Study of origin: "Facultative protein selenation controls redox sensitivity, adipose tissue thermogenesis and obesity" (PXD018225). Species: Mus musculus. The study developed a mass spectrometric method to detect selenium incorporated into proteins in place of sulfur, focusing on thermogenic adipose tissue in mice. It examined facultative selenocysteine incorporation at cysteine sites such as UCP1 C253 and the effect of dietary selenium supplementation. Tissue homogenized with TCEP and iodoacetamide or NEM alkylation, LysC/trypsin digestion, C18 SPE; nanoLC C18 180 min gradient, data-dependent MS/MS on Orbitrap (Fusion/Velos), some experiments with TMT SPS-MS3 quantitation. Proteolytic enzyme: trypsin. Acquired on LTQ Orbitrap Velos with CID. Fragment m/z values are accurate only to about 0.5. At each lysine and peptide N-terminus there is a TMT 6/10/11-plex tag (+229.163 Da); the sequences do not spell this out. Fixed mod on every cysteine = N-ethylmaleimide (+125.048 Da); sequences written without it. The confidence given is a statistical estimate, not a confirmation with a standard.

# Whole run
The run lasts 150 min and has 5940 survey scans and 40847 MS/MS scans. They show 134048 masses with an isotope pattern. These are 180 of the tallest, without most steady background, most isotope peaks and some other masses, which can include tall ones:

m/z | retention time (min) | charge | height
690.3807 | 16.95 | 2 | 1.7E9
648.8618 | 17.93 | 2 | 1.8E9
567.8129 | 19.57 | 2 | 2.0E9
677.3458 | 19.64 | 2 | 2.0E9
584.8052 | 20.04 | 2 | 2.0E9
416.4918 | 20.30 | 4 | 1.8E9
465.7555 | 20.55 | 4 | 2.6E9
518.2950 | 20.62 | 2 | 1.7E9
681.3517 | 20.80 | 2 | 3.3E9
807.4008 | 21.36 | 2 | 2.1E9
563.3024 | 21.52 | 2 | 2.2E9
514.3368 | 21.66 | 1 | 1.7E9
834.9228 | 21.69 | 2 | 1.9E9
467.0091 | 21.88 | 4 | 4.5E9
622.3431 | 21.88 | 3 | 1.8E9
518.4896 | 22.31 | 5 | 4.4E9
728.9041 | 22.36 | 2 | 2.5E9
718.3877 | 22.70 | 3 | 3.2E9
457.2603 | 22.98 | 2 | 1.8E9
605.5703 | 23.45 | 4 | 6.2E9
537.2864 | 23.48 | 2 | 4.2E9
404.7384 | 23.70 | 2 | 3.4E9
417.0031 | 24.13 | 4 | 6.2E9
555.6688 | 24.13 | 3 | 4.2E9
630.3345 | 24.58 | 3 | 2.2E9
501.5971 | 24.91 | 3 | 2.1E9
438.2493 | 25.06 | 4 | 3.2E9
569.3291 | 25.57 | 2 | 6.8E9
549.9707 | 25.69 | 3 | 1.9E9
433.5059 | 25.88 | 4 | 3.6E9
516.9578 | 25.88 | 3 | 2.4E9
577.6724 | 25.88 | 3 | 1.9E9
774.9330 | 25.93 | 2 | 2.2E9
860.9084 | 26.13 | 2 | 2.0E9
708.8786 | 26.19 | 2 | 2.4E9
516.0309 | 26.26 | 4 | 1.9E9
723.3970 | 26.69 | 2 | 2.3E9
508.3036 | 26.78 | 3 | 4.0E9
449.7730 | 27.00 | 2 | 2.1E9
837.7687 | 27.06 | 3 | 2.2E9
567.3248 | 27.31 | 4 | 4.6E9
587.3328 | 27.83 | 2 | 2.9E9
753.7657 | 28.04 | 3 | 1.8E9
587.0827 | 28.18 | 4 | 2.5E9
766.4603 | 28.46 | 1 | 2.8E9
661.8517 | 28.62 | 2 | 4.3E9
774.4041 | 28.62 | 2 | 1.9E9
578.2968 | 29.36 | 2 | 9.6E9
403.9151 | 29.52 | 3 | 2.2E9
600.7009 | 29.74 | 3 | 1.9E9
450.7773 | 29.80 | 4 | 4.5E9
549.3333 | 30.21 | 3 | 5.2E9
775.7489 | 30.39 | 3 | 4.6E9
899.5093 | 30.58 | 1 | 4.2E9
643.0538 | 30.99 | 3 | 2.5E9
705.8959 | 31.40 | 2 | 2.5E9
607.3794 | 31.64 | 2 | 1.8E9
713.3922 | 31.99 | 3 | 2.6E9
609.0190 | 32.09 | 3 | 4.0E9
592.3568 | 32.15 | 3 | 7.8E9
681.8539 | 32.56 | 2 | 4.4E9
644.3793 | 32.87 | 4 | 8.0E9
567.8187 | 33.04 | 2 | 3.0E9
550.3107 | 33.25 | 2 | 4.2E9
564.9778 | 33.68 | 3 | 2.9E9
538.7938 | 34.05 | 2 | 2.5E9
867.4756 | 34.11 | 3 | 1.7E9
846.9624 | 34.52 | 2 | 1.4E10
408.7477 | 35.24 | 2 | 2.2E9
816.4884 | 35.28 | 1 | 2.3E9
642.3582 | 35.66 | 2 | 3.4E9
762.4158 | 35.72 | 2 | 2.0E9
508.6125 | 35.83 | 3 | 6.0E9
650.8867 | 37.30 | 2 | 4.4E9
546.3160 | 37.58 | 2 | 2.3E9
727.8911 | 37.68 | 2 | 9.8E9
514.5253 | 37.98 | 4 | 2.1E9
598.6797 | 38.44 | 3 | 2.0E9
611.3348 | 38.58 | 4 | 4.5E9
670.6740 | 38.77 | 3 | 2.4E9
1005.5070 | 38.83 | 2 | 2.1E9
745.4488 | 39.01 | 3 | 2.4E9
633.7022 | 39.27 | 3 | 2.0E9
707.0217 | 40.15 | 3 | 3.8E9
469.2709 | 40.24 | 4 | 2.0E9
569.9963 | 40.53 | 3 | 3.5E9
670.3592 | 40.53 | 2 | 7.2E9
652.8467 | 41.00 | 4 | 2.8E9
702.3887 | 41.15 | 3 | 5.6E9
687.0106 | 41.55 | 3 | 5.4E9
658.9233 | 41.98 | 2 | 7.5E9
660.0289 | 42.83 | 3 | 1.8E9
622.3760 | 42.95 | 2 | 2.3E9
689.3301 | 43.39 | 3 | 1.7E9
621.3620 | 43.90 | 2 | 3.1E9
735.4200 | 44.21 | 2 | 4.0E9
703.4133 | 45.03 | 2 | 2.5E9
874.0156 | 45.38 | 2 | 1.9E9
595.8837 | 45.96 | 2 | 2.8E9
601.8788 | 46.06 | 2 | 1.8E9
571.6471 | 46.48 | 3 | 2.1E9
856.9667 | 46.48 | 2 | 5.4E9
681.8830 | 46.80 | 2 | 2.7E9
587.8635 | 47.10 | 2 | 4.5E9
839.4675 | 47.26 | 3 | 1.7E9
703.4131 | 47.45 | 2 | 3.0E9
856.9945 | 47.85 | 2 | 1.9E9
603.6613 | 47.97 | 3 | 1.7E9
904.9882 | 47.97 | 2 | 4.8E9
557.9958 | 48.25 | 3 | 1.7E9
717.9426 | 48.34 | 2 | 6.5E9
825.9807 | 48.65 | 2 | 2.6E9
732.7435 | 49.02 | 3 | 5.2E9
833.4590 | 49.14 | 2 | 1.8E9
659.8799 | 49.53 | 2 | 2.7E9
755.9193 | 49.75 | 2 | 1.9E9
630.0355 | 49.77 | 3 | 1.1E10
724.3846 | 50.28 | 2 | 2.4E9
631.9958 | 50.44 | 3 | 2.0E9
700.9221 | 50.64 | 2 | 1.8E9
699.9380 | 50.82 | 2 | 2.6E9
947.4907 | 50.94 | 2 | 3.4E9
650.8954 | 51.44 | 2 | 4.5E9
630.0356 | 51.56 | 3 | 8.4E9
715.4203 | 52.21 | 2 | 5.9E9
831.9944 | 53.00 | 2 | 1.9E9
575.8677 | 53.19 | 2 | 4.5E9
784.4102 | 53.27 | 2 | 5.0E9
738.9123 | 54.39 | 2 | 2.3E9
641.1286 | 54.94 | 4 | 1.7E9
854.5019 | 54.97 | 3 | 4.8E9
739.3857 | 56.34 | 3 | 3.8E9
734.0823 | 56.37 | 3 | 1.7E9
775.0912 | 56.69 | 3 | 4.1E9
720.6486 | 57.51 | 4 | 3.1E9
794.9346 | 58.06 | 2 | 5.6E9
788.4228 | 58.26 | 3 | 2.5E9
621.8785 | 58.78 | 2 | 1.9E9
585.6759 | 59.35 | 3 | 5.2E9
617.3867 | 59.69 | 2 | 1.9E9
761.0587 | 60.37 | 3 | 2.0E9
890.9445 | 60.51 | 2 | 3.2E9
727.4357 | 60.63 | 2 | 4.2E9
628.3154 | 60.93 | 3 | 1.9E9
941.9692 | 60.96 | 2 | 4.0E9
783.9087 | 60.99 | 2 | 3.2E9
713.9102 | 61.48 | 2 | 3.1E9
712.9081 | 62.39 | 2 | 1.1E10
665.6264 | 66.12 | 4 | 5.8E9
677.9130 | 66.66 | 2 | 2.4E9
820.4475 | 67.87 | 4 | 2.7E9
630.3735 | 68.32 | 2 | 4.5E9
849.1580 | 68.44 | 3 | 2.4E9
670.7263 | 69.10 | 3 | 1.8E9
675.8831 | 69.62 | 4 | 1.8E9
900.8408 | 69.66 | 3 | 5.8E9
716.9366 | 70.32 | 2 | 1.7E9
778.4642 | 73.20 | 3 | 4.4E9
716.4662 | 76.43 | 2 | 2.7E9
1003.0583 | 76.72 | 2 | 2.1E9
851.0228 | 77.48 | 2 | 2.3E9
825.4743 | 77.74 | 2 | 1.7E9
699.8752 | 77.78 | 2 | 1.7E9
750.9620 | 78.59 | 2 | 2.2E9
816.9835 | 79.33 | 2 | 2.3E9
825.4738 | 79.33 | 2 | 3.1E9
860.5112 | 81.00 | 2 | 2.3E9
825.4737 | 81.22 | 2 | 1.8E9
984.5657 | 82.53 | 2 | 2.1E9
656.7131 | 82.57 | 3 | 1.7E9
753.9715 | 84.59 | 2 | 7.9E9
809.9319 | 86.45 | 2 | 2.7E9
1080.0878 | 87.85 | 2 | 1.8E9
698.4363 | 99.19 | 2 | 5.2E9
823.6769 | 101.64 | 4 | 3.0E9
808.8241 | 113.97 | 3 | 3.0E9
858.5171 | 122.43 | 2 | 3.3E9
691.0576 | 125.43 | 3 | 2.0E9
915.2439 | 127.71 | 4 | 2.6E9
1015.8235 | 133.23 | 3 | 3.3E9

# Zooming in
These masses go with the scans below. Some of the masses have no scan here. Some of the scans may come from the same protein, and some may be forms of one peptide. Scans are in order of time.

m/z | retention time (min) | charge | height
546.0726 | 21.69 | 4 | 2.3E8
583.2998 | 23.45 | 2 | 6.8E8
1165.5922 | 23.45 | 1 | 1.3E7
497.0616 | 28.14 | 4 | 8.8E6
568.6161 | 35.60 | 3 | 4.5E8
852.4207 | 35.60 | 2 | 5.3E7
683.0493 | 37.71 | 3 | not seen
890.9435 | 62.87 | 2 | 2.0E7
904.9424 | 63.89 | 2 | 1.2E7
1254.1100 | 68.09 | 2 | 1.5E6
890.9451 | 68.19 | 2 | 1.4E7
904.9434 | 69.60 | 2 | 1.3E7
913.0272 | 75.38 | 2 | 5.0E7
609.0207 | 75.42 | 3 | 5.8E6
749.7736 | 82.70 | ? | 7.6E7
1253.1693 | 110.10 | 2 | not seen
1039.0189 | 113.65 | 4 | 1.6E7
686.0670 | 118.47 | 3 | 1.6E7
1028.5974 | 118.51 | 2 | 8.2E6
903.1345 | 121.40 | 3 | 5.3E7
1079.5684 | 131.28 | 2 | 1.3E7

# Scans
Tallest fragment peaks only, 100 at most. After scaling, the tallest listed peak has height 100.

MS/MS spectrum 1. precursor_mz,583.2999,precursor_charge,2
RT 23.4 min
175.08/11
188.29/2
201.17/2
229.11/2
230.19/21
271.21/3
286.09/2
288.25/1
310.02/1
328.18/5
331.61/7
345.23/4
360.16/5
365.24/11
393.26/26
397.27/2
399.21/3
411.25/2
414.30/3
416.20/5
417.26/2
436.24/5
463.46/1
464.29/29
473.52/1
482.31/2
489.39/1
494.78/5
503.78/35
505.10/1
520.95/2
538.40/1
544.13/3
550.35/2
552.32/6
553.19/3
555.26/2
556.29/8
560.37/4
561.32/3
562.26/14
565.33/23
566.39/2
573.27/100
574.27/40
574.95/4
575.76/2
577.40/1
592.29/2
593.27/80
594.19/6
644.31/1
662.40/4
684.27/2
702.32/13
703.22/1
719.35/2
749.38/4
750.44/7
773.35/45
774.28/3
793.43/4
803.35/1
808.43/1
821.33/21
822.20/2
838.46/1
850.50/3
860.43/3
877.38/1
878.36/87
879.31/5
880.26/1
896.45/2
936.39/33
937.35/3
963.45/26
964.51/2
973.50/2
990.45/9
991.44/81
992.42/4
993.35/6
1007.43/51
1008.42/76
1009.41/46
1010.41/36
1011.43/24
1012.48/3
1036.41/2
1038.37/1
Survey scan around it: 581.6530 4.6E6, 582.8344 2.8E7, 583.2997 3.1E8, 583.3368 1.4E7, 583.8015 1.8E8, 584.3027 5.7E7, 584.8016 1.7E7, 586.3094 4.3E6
Ranked matches: {"YAECGLR": "firm"}
Protein: Phospholipid hydroperoxide glutathione peroxidase GPX4 (Gpx4, O70325)
Matched peaks: y1 (175.08); y3 (345.23); y4 (573.27); y5 (702.32); y6 (773.35); b1 (393.26); b2 (464.29); b3 (593.27); b4 (821.33); b5 (878.36); b6 (991.44); y2-NH3 (271.21); y3-NH3 (328.18); y4-H2O (555.26); y4-NH3 (556.29); b5-H2O (860.43); b6-H2O (973.50); a1 (365.24); a2 (436.24); a3 (565.33); a6 (963.45); b3 M+1 (594.19); y5 M+1 (703.22); y6 M+1 (774.28); b4 M+1 (822.20); b5 M+1 (879.31); b6 M+1 (992.42)

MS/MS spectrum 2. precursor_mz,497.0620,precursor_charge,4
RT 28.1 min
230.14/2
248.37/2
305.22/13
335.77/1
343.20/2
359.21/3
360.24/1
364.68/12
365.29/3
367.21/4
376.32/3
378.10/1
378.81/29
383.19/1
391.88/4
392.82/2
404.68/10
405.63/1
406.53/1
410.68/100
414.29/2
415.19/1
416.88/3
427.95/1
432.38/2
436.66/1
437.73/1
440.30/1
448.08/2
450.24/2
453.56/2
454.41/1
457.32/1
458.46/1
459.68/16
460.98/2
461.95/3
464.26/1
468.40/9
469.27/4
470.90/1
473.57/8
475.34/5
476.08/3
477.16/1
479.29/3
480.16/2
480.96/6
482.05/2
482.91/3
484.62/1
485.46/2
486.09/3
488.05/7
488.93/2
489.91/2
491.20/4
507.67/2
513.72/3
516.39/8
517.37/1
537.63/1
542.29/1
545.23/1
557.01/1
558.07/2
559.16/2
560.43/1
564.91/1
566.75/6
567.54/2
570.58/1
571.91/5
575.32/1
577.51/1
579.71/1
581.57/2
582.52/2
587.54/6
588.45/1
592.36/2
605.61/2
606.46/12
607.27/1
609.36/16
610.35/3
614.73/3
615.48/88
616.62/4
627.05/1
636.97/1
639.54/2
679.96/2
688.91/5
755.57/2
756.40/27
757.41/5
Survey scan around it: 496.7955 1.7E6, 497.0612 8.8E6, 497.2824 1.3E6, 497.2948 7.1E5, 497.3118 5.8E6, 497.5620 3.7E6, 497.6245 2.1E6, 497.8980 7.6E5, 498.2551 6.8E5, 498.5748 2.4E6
Ranked matches: {"EHLFPTAQVKK": "firm"}
Protein: Short-chain specific acyl-CoA dehydrogenase, mitochondrial (Acads, Q07417)
Matched peaks: y1 (376.32); y5^2 (516.39); y7^2 (615.48); y7^3 (410.68); y8^2 (688.91); y8^3 (459.68); b3 (609.36); b3^2 (305.22); b4 (756.40); b4^2 (378.81); y7-H2O^2 (606.46); a2 (468.40); b3 M+1 (610.35); b4 M+1 (757.41)

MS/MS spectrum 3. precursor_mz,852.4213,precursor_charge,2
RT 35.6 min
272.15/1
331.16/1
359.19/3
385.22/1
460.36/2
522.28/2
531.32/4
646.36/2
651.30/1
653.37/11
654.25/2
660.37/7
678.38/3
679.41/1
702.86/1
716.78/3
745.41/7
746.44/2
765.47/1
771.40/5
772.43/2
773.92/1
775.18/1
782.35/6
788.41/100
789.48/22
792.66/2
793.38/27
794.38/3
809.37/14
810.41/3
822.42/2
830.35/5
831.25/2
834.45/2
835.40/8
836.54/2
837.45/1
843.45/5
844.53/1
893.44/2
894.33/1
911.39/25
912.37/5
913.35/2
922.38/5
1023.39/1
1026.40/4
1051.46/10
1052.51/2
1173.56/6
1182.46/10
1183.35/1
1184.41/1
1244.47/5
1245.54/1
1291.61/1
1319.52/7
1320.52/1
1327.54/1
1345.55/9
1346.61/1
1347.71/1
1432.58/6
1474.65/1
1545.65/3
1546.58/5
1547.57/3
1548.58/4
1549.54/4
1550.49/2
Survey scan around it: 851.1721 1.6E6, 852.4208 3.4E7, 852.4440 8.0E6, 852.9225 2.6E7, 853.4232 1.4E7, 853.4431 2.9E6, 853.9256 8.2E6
Ranked matches: {"ETAFDEEMHLPR": "firm"}
Protein: G-protein coupled receptor family C group 5 member B (Gprc5b, Q923Z0)
Matched peaks: y2 (272.15); y3 (385.22); y4 (522.28); y5 (653.37); y6 (782.35); y7 (911.39); y8 (1026.40); y9 (1173.56); y10 (1244.47); y11 (1345.55); b1 (359.19); b2 (460.36); b3 (531.32); b4 (678.38); b5 (793.38); b6 (922.38); b7 (1051.46); b8 (1182.46); b9 (1319.52); b10 (1432.58); b10^2 (716.78); b4-H2O (660.37); parent-H2O^2 (843.45); y5 M+1 (654.25); b4 M+1 (679.41); b5 M+1 (794.38); y7 M+1 (912.37); b7 M+1 (1052.51); b8 M+1 (1183.35); y10 M+1 (1245.54); b9 M+1 (1320.52); y11 M+1 (1346.61)

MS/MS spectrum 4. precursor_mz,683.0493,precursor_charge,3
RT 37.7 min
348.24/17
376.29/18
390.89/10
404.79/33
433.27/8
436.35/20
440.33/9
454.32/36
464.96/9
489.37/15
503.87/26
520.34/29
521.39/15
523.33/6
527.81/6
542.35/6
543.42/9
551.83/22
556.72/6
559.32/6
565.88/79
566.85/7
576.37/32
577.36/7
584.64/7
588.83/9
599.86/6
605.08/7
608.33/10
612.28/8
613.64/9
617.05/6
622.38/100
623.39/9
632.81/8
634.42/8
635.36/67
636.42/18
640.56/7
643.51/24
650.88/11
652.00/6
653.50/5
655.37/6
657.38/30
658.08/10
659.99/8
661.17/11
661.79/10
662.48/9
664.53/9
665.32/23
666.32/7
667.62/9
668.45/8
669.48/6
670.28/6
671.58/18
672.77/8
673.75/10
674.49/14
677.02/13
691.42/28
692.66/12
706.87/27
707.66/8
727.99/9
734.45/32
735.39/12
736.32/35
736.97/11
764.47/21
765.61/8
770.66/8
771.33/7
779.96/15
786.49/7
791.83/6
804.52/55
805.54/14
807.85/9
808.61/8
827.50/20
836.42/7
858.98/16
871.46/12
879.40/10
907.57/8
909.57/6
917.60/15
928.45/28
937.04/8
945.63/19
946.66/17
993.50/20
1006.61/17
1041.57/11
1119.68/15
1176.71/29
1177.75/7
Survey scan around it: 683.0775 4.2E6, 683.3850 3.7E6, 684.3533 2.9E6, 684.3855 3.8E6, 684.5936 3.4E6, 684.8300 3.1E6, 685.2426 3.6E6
Ranked matches: {"YQGTAENHLIDSIK": "firm"}
Protein: Ras-related protein Rab-7b (Rab7b, Q8VEA8)
Matched peaks: y1 (376.29); y2 (489.37); y3 (576.37); y4 (691.42); y5 (804.52); y6 (917.60); y7^2 (527.81); b6 (879.40); b7 (993.50); b8^2 (565.88); b9^2 (622.38); b11^2 (736.32); b12^2 (779.96); b13^2 (836.42); y3-NH3 (559.32); y5-H2O (786.49); y3 M+1 (577.36); y5 M+1 (805.54)

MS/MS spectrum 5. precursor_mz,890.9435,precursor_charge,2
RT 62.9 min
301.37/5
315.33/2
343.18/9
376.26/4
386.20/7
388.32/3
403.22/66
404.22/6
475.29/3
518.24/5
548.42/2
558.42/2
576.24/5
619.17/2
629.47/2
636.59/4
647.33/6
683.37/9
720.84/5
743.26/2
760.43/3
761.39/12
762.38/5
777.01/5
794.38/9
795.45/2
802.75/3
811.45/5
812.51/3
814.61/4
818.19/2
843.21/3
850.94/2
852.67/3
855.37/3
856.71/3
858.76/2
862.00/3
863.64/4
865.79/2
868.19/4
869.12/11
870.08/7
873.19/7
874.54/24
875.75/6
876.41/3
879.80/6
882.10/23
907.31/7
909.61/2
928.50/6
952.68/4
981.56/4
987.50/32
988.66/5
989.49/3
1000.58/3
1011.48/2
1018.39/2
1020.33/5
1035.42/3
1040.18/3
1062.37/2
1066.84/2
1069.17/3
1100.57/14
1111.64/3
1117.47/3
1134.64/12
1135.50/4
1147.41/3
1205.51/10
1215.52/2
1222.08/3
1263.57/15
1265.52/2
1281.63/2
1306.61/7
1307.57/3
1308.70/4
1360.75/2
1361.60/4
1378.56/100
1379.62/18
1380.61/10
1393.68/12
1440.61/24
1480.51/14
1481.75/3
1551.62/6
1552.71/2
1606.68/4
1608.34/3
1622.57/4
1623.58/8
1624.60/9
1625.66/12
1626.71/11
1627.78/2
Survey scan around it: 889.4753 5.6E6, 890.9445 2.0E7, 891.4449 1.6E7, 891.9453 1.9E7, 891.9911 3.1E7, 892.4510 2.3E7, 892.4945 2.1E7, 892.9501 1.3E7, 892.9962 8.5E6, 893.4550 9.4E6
Ranked matches: {"ASSTANLIFEDCR": "firm"}
Protein: Short-chain specific acyl-CoA dehydrogenase, mitochondrial (Acads, Q07417)
Matched peaks: y2 (403.22); y3 (518.24); y5 (794.38); y6 (907.31); y7 (1020.33); y9 (1205.51); y10 (1306.61); y11 (1393.68); y12 (1480.51); b1 (301.37); b2 (388.32); b3 (475.29); b4 (576.24); b6 (761.39); b7 (874.54); b8 (987.50); b10 (1263.57); b11 (1378.56); b12 (1606.68); y2-NH3 (386.20); b4-H2O (558.42); b11-H2O (1360.75); b11-NH3 (1361.60); b9 or y8 (1134.64); parent-H2O^2 (882.10); y2 M+1 (404.22); b6 M+1 (762.38); y5 M+1 (795.45); b8 M+1 (988.66); y10 M+1 (1307.57); b11 M+1 (1379.62)

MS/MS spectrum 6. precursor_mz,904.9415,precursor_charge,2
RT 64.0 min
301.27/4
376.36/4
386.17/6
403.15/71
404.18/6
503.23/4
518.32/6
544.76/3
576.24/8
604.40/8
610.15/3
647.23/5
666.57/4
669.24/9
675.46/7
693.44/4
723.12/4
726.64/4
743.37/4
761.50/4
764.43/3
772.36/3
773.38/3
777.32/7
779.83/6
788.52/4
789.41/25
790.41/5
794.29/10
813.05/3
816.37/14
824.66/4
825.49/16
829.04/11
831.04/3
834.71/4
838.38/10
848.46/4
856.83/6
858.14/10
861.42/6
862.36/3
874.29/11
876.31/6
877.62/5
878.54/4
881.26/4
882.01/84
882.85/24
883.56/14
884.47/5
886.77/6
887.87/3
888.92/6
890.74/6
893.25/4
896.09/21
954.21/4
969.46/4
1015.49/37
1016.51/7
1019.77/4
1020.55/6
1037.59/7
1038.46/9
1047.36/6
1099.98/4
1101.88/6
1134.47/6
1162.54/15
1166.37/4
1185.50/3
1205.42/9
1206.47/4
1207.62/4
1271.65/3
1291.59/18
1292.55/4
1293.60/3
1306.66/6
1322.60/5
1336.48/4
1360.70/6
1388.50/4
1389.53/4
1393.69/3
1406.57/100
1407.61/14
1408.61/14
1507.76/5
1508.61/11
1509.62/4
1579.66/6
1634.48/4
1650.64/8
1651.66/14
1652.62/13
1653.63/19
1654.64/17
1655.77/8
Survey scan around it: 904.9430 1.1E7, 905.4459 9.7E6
Relative to scan 5, this peptide measures about 28.00 Da heavier. Shared peaks include scan 5's b1, y2, y5, y7, y9, y10 and y11. Shifted by that mass: that scan's b3 to 503.23, b4 to 604.40, b6 to 789.41, b8 to 1015.49, b10 to 1291.59.
Ranked matches: {"AS[Formyl]STANLIFEDCR": "fair", "ASS[Formyl]TANLIFEDCR": "speculative"}
Protein: Short-chain specific acyl-CoA dehydrogenase, mitochondrial (Acads, Q07417)
Matched peaks (first sequence): y2 (403.15); y5 (794.29); y7 (1020.55); y8 (1134.47); y9 (1205.42); y10 (1306.66); y11 (1393.69); y12 (1508.61); b1 (301.27); b3 (503.23); b4 (604.40); b6 (789.41); b8 (1015.49); b9 (1162.54); b10 (1291.59); b11 (1406.57); y2-NH3 (386.17); y5-NH3 (777.32); b6-NH3 (772.36); a4 (576.24); parent-H2O^2 (896.09); y2 M+1 (404.18); b6 M+1 (790.41); b8 M+1 (1016.51); y9 M+1 (1206.47); b10 M+1 (1292.55); b11 M+1 (1407.61); y12 M+1 (1509.62)

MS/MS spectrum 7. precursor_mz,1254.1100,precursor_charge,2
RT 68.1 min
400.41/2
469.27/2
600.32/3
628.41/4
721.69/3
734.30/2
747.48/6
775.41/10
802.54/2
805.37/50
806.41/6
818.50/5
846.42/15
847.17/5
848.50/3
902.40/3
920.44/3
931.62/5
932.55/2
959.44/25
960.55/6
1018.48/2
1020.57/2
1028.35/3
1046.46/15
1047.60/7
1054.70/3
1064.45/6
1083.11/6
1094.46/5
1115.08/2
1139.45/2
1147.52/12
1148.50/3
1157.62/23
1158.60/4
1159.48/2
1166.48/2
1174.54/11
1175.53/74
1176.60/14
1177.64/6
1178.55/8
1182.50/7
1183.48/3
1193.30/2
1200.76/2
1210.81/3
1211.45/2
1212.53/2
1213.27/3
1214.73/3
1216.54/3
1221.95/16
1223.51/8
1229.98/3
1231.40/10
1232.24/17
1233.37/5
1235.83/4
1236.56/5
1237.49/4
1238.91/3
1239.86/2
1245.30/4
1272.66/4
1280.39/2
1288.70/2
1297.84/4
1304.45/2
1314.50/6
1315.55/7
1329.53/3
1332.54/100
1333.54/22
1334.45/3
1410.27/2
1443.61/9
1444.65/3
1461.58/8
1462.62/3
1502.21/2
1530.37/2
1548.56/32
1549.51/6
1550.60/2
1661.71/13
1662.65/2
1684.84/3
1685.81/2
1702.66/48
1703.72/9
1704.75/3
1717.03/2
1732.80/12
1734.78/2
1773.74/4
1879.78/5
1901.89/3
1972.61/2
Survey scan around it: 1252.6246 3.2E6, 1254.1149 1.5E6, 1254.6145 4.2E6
Ranked matches: {"IGCFALSEPGNGSDAGAASTTAR": "firm"}
Protein: Short-chain specific acyl-CoA dehydrogenase, mitochondrial (Acads, Q07417)
Matched peaks: y8 (734.30); y9 (805.37); y10 (920.44); y12 (1064.45); y13 (1178.55); y15 (1332.54); y16 (1461.58); y17 (1548.56); y18 (1661.71); y19 (1732.80); y20 (1879.78); y22^2 (1083.11); b3 (628.41); b4 (775.41); b5 (846.42); b6 (959.44); b7 (1046.46); b8 (1175.53); b9 (1272.66); b10 (1329.53); b11 (1443.61); b14 (1702.66); b15 (1773.74); b17 (1901.89); y10-H2O (902.40); y15-H2O (1314.50); y15-NH3 (1315.55); b8-H2O (1157.62); b14-H2O (1684.84); a3 (600.32); a4 (747.48); a5 (818.50); a7 (1018.48); a8 (1147.52); y9 M+1 (806.41); b6 M+1 (960.55); b7 M+1 (1047.60); b8-H2O M+1 (1158.60); b8 M+1 (1176.60); y15 M+1 (1333.54); y16 M+1 (1462.62); y17 M+1 (1549.51); y18 M+1 (1662.65); b14 M+1 (1703.72)

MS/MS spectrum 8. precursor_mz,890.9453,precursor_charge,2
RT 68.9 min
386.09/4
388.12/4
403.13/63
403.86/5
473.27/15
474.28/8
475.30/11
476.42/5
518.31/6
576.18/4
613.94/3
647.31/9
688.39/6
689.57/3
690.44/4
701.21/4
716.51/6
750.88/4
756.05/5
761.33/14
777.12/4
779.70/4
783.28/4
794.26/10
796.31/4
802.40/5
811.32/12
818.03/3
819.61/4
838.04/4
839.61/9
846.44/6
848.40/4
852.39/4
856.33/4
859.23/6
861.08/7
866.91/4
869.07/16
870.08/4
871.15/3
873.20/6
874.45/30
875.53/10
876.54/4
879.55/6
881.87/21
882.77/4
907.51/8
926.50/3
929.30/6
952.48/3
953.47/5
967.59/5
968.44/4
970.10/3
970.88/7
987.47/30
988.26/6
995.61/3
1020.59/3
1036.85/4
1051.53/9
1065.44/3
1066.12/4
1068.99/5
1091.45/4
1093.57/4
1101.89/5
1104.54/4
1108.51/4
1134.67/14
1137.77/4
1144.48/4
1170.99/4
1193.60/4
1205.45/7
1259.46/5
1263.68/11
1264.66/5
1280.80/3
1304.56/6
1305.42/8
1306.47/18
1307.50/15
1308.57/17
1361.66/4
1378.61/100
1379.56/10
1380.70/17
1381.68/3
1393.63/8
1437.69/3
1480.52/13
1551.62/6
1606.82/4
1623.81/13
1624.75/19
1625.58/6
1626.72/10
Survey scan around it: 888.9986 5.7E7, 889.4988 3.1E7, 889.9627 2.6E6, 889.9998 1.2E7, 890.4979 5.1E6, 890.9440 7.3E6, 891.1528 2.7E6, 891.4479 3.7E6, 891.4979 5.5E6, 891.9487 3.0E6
Same precursor as scan 5, but 6 min later. Recurring here: that scan's y2, y3, y5, y6, y9, y10, y11 and y12.
Ranked matches: {"ASSTANLIFEDCR": "firm"}
Protein: Short-chain specific acyl-CoA dehydrogenase, mitochondrial (Acads, Q07417)
Matched peaks: y2 (403.13); y3 (518.31); y5 (794.26); y6 (907.51); y9 (1205.45); y10 (1306.47); y11 (1393.63); y12 (1480.52); b2 (388.12); b3 (475.30); b4 (576.18); b6 (761.33); b7 (874.45); b8 (987.47); b10 (1263.68); b11 (1378.61); b12 (1606.82); y2-NH3 (386.09); b7-H2O (856.33); b11-NH3 (1361.66); b5 or y4 (647.31); b9 or y8 (1134.67); parent-H2O^2 (881.87); b7 M+1 (875.53); b10 M+1 (1264.66); y10 M+1 (1307.50); b11 M+1 (1379.56)

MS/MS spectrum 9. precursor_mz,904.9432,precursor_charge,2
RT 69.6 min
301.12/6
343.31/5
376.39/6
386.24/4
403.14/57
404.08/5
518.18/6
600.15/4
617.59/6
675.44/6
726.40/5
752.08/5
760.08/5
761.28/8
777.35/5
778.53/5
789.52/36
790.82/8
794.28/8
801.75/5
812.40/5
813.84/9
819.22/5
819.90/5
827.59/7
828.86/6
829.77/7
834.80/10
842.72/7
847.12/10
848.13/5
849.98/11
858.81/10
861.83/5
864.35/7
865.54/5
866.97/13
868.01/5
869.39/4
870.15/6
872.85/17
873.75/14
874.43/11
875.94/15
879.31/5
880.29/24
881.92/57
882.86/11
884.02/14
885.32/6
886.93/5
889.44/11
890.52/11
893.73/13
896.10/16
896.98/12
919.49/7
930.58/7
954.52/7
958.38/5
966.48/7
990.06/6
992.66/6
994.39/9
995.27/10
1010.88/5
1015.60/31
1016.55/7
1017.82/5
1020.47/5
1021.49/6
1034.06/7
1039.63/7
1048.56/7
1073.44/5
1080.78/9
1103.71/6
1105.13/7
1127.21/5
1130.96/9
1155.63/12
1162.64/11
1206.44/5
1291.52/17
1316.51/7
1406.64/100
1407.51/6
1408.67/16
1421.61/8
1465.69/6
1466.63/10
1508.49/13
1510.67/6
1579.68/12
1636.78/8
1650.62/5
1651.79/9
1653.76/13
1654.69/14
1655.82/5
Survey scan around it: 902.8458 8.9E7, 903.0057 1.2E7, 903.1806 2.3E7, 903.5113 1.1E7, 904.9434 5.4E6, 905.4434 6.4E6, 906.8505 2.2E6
Ranked matches: {"ASS[Formyl]TANLIFEDCR": "tentative", "ASST[Formyl]ANLIFEDCR": "speculative", "AS[Formyl]STANLIFEDCR": "speculative"}
Protein: Short-chain specific acyl-CoA dehydrogenase, mitochondrial (Acads, Q07417)
Matched peaks (first sequence): y2 (403.14); y3 (518.18); y5 (794.28); y7 (1020.47); y11 (1421.61); y12 (1508.49); b1 (301.12); b5 (675.44); b6 (789.52); b8 (1015.60); b9 (1162.64); b10 (1291.52); b11 (1406.64); y5-NH3 (777.35); y6-H2O (889.44); b7-NH3 (885.32); a7 (874.43); parent-H2O^2 (896.10); y2 M+1 (404.08); b8 M+1 (1016.55); b11 M+1 (1407.51)

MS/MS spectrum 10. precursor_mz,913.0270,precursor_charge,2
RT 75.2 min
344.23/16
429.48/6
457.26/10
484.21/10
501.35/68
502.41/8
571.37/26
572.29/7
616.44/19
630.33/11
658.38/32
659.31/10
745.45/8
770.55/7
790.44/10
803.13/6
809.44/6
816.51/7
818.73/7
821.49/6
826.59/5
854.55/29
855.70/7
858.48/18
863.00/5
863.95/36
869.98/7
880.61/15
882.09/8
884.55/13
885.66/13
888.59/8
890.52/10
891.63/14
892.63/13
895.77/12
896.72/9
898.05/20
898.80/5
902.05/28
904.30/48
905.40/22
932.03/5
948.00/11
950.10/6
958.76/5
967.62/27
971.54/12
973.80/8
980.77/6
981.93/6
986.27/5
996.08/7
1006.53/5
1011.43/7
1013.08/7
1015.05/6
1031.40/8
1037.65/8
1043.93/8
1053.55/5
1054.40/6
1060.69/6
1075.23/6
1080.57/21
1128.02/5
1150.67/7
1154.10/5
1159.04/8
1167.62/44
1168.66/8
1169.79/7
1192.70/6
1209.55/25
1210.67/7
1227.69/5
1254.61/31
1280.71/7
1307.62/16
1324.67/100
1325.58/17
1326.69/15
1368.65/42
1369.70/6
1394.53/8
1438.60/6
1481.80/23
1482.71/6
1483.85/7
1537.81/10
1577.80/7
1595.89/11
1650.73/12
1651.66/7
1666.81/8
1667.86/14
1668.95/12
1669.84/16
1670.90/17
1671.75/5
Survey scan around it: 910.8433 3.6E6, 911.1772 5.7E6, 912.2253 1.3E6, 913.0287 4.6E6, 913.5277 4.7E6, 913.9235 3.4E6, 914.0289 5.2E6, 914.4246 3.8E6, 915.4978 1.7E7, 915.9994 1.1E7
Ranked matches: {"NLNSPVLLEDNVLR": "firm"}
Protein: Phosphatidylinositol glycan anchor biosynthesis, class G (Pigg, D3Z3Y1)
Matched peaks: y4 (501.35); y5 (616.44); y6 (745.45); y7 (858.48); y8 (971.54); y10 (1167.62); y11 (1254.61); y12 (1368.65); y13 (1481.80); b1 (344.23); b2 (457.26); b3 (571.37); b4 (658.38); b6 (854.55); b7 (967.62); b8 (1080.57); b9 (1209.55); b10 (1324.67); b11 (1438.60); b12 (1537.81); b13 (1650.73); y4-NH3 (484.21); y9-NH3 (1053.55); y10-NH3 (1150.67); b9-NH3 (1192.70); b10-NH3 (1307.62); a4 (630.33); a6 (826.59); parent-H2O^2 (904.30); y4 M+1 (502.41); b3 M+1 (572.29); b4 M+1 (659.31); b6 M+1 (855.70); y10 M+1 (1168.66); b9 M+1 (1210.67); b10 M+1 (1325.58); y12 M+1 (1369.70); y13 M+1 (1482.71); b13 M+1 (1651.66)

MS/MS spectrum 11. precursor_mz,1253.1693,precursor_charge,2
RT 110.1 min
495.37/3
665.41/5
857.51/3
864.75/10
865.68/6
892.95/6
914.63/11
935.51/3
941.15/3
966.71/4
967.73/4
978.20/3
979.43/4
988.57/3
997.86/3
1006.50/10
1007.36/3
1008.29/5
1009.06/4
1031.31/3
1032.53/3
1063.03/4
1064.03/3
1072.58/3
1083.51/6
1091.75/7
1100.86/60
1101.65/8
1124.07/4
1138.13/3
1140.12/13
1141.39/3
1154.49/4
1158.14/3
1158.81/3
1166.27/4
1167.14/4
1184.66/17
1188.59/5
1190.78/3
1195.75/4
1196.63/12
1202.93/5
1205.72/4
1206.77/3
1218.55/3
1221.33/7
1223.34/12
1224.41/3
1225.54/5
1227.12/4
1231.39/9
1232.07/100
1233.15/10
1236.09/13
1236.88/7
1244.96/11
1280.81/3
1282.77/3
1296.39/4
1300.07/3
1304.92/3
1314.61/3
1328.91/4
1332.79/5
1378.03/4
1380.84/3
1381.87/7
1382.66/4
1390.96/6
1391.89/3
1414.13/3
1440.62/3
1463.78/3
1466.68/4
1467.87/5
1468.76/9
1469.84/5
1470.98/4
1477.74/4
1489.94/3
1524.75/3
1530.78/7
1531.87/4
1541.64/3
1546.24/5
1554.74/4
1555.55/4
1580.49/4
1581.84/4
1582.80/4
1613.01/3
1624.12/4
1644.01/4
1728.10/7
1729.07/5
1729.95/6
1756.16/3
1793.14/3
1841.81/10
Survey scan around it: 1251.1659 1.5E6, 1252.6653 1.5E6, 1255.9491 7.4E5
Ranked matches: not identified

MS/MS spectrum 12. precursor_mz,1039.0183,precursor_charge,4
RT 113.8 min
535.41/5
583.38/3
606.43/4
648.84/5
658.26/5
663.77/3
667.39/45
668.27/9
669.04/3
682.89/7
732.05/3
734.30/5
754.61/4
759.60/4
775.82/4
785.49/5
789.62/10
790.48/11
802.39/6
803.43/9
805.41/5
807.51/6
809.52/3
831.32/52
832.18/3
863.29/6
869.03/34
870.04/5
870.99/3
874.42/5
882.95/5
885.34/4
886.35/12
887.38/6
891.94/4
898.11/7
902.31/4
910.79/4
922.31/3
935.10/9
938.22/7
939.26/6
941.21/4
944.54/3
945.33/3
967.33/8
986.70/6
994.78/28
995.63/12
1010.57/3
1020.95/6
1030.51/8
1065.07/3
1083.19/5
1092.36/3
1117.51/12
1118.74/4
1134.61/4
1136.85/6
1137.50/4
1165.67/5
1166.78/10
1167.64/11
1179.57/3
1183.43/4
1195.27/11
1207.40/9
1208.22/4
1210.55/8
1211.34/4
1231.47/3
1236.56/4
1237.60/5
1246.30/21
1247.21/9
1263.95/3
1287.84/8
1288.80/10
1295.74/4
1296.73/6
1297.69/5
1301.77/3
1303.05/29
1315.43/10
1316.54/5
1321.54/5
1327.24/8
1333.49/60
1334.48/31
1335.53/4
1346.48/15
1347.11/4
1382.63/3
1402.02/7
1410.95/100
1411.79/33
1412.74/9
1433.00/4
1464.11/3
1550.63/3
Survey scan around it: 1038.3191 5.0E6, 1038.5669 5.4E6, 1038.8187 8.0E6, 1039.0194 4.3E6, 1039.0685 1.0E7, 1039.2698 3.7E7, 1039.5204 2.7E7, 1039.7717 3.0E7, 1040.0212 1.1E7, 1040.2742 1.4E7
Ranked matches: {"QQWITPFTNGDKIGCFALSEPGN[Deamidated]GSDAGAASTTAR": "good"}
Protein: Short-chain specific acyl-CoA dehydrogenase, mitochondrial (Acads, Q07417)
Matched peaks: y5 (535.41); y6 (606.43); y8 (734.30); y9 (805.41); y13 (1179.57); y14 (1236.56); y15 (1333.49); y15^2 (667.39); b4 (785.49); b5 (886.35); b13^2 (994.78); b17^2 (1246.30); b18^2 (1303.05); b19^2 (1346.48); b20^2 (1410.95); b5 M+1 (887.38); y15 M+1 (1334.48)

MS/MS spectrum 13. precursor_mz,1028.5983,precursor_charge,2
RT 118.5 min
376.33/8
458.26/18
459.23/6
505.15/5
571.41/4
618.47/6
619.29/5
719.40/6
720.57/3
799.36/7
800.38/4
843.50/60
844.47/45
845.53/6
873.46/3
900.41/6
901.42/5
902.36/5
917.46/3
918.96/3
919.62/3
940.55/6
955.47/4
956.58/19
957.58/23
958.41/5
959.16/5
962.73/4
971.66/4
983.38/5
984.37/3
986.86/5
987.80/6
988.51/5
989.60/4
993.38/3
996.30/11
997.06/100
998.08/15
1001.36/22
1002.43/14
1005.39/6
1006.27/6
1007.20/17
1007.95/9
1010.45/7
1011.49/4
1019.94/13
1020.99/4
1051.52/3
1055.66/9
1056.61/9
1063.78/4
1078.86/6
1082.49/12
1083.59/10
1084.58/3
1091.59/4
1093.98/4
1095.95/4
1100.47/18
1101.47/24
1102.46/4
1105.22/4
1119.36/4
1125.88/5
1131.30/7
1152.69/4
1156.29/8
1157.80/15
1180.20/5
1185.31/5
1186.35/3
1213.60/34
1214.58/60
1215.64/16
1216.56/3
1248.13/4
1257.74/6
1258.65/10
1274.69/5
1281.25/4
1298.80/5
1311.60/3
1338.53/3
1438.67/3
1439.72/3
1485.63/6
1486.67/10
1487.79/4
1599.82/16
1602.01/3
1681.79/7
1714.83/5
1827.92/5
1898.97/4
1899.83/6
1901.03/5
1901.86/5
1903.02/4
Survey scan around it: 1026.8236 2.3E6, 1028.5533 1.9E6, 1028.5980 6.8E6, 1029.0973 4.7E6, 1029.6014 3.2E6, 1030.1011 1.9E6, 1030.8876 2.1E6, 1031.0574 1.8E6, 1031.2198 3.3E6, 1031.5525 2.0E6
Ranked matches: {"LDLCTTVLPQIEK": "firm"}
Protein: Katanin p80 WD40 repeat-containing subunit B1 (Katnb1, Q8BG40)
Matched peaks: y1 (376.33); y3 (618.47); y5 (843.50); y6 (956.58); y7 (1055.66); y9 (1257.74); b2 (458.26); b3 (571.41); b4 (799.36); b5 (900.41); b6 (1001.36); b7 (1100.47); b8 (1213.60); b10 (1438.67); b7-H2O (1082.49); b2 M+1 (459.23); b4 M+1 (800.38); b6 M+1 (1002.43); b10 M+1 (1439.72)

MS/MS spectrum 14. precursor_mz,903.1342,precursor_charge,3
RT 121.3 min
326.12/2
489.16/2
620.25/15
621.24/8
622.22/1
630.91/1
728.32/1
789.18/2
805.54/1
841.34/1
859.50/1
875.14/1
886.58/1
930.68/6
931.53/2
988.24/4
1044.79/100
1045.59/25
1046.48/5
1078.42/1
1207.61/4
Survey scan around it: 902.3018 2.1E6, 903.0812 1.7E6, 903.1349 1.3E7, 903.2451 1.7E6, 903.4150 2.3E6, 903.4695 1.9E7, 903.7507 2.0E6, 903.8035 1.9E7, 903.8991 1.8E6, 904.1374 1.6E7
Ranked matches: {"YGPMEEPQVIEKDLPCYL": "good"}
Protein: Phospholipid hydroperoxide glutathione peroxidase GPX4 (Gpx4, O70325)
Matched peaks: y4 (620.25); b12^2 (930.68); b13^2 (988.24); b14^2 (1044.79); b16^2 (1207.61)

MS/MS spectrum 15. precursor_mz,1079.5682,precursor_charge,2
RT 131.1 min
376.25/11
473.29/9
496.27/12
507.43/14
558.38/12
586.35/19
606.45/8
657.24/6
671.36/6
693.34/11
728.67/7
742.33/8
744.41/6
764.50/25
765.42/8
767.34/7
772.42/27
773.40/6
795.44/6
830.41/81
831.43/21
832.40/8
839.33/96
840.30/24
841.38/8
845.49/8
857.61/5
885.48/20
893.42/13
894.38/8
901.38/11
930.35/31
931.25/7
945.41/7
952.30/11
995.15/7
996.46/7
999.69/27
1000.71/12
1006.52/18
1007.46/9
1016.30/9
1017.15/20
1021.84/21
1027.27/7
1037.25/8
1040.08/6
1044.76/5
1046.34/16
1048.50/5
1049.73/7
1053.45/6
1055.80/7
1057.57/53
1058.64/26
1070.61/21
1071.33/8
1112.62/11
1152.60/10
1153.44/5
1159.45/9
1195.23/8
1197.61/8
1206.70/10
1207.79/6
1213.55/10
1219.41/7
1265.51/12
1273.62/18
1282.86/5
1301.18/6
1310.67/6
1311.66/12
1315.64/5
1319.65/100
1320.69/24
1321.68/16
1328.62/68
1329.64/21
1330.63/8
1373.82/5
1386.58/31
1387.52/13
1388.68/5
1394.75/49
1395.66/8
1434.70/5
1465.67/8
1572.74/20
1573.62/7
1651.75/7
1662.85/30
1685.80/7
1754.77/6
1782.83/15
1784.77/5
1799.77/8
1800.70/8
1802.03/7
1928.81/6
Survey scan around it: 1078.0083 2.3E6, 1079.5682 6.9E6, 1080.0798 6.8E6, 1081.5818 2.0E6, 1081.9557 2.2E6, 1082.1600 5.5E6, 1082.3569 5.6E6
Ranked matches: {"ENLWLNLTDGSILCGR": "firm"}
Protein: Ubiquitin carboxyl-terminal hydrolase 5 (Usp5, P56399)
Matched peaks: y6 (773.40); y7 (830.41); y8 (945.41); y9 (1046.34); y10 (1159.45); y11 (1273.62); y12 (1386.58); y13 (1572.74); y14 (1685.80); y15 (1799.77); b2 (473.29); b3 (586.35); b4 (772.42); b5 (885.48); b6 (999.69); b7 (1112.62); b8 (1213.55); b9 (1328.62); y15-NH3 (1782.83); b9-H2O (1310.67); b9-NH3 (1311.66); a3 (558.38); a4 (744.41); a5 (857.61); parent-H2O^2 (1070.61); y7 M+1 (831.43); b6 M+1 (1000.71); b9 M+1 (1329.64); y12 M+1 (1387.52); y13 M+1 (1573.62); y15 M+1 (1800.70)

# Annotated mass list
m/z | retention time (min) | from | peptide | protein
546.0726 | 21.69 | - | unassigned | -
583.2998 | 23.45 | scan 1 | YAECGLR | Gpx4
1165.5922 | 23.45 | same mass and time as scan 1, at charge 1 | YAECGLR | Gpx4
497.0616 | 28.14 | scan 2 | EHLFPTAQVKK | Acads
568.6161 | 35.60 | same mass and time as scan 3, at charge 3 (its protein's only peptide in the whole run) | ETAFDEEMHLPR | Gprc5b (rests on one peptide)
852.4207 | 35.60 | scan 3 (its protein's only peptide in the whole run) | ETAFDEEMHLPR | Gprc5b (rests on one peptide)
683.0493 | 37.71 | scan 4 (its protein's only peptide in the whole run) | YQGTAENHLIDSIK | Rab7b (rests on one peptide)
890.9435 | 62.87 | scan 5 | ASSTANLIFEDCR | Acads
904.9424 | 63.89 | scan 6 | AS[Formyl]STANLIFEDCR (site uncertain) | Acads
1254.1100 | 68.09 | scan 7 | IGCFALSEPGNGSDAGAASTTAR | Acads
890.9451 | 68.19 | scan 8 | ASSTANLIFEDCR | Acads
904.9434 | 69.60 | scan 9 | ASS[Formyl]TANLIFEDCR (site uncertain) | Acads
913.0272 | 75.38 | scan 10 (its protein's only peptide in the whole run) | NLNSPVLLEDNVLR | Pigg (rests on one peptide)
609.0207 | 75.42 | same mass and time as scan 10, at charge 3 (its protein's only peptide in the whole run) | NLNSPVLLEDNVLR | Pigg (rests on one peptide)
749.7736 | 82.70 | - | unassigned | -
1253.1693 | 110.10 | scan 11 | unassigned | -
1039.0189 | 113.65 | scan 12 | QQWITPFTNGDKIGCFALSEPGN[Deamidated]GSDAGAASTTAR | Acads
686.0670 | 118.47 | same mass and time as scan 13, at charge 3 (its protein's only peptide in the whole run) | LDLCTTVLPQIEK | Katnb1 (rests on one peptide)
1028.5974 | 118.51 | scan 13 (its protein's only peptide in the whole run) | LDLCTTVLPQIEK | Katnb1 (rests on one peptide)
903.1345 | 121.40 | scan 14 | YGPMEEPQVIEKDLPCYL | Gpx4
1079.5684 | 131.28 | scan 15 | ENLWLNLTDGSILCGR | Usp5

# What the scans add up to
- Scans 1 and 14: 2 peptides of Phospholipid hydroperoxide glutathione peroxidase GPX4 (Gpx4, O70325). These scans cover residues 90-96 and 180-197 of its 197 residues.
- Scans 2, 5, 6, 7, 8, 9 and 12: 4 peptides of Short-chain specific acyl-CoA dehydrogenase, mitochondrial (Acads, Q07417). These scans cover residues 63-73, 137-171 and 235-247 of its 412 residues.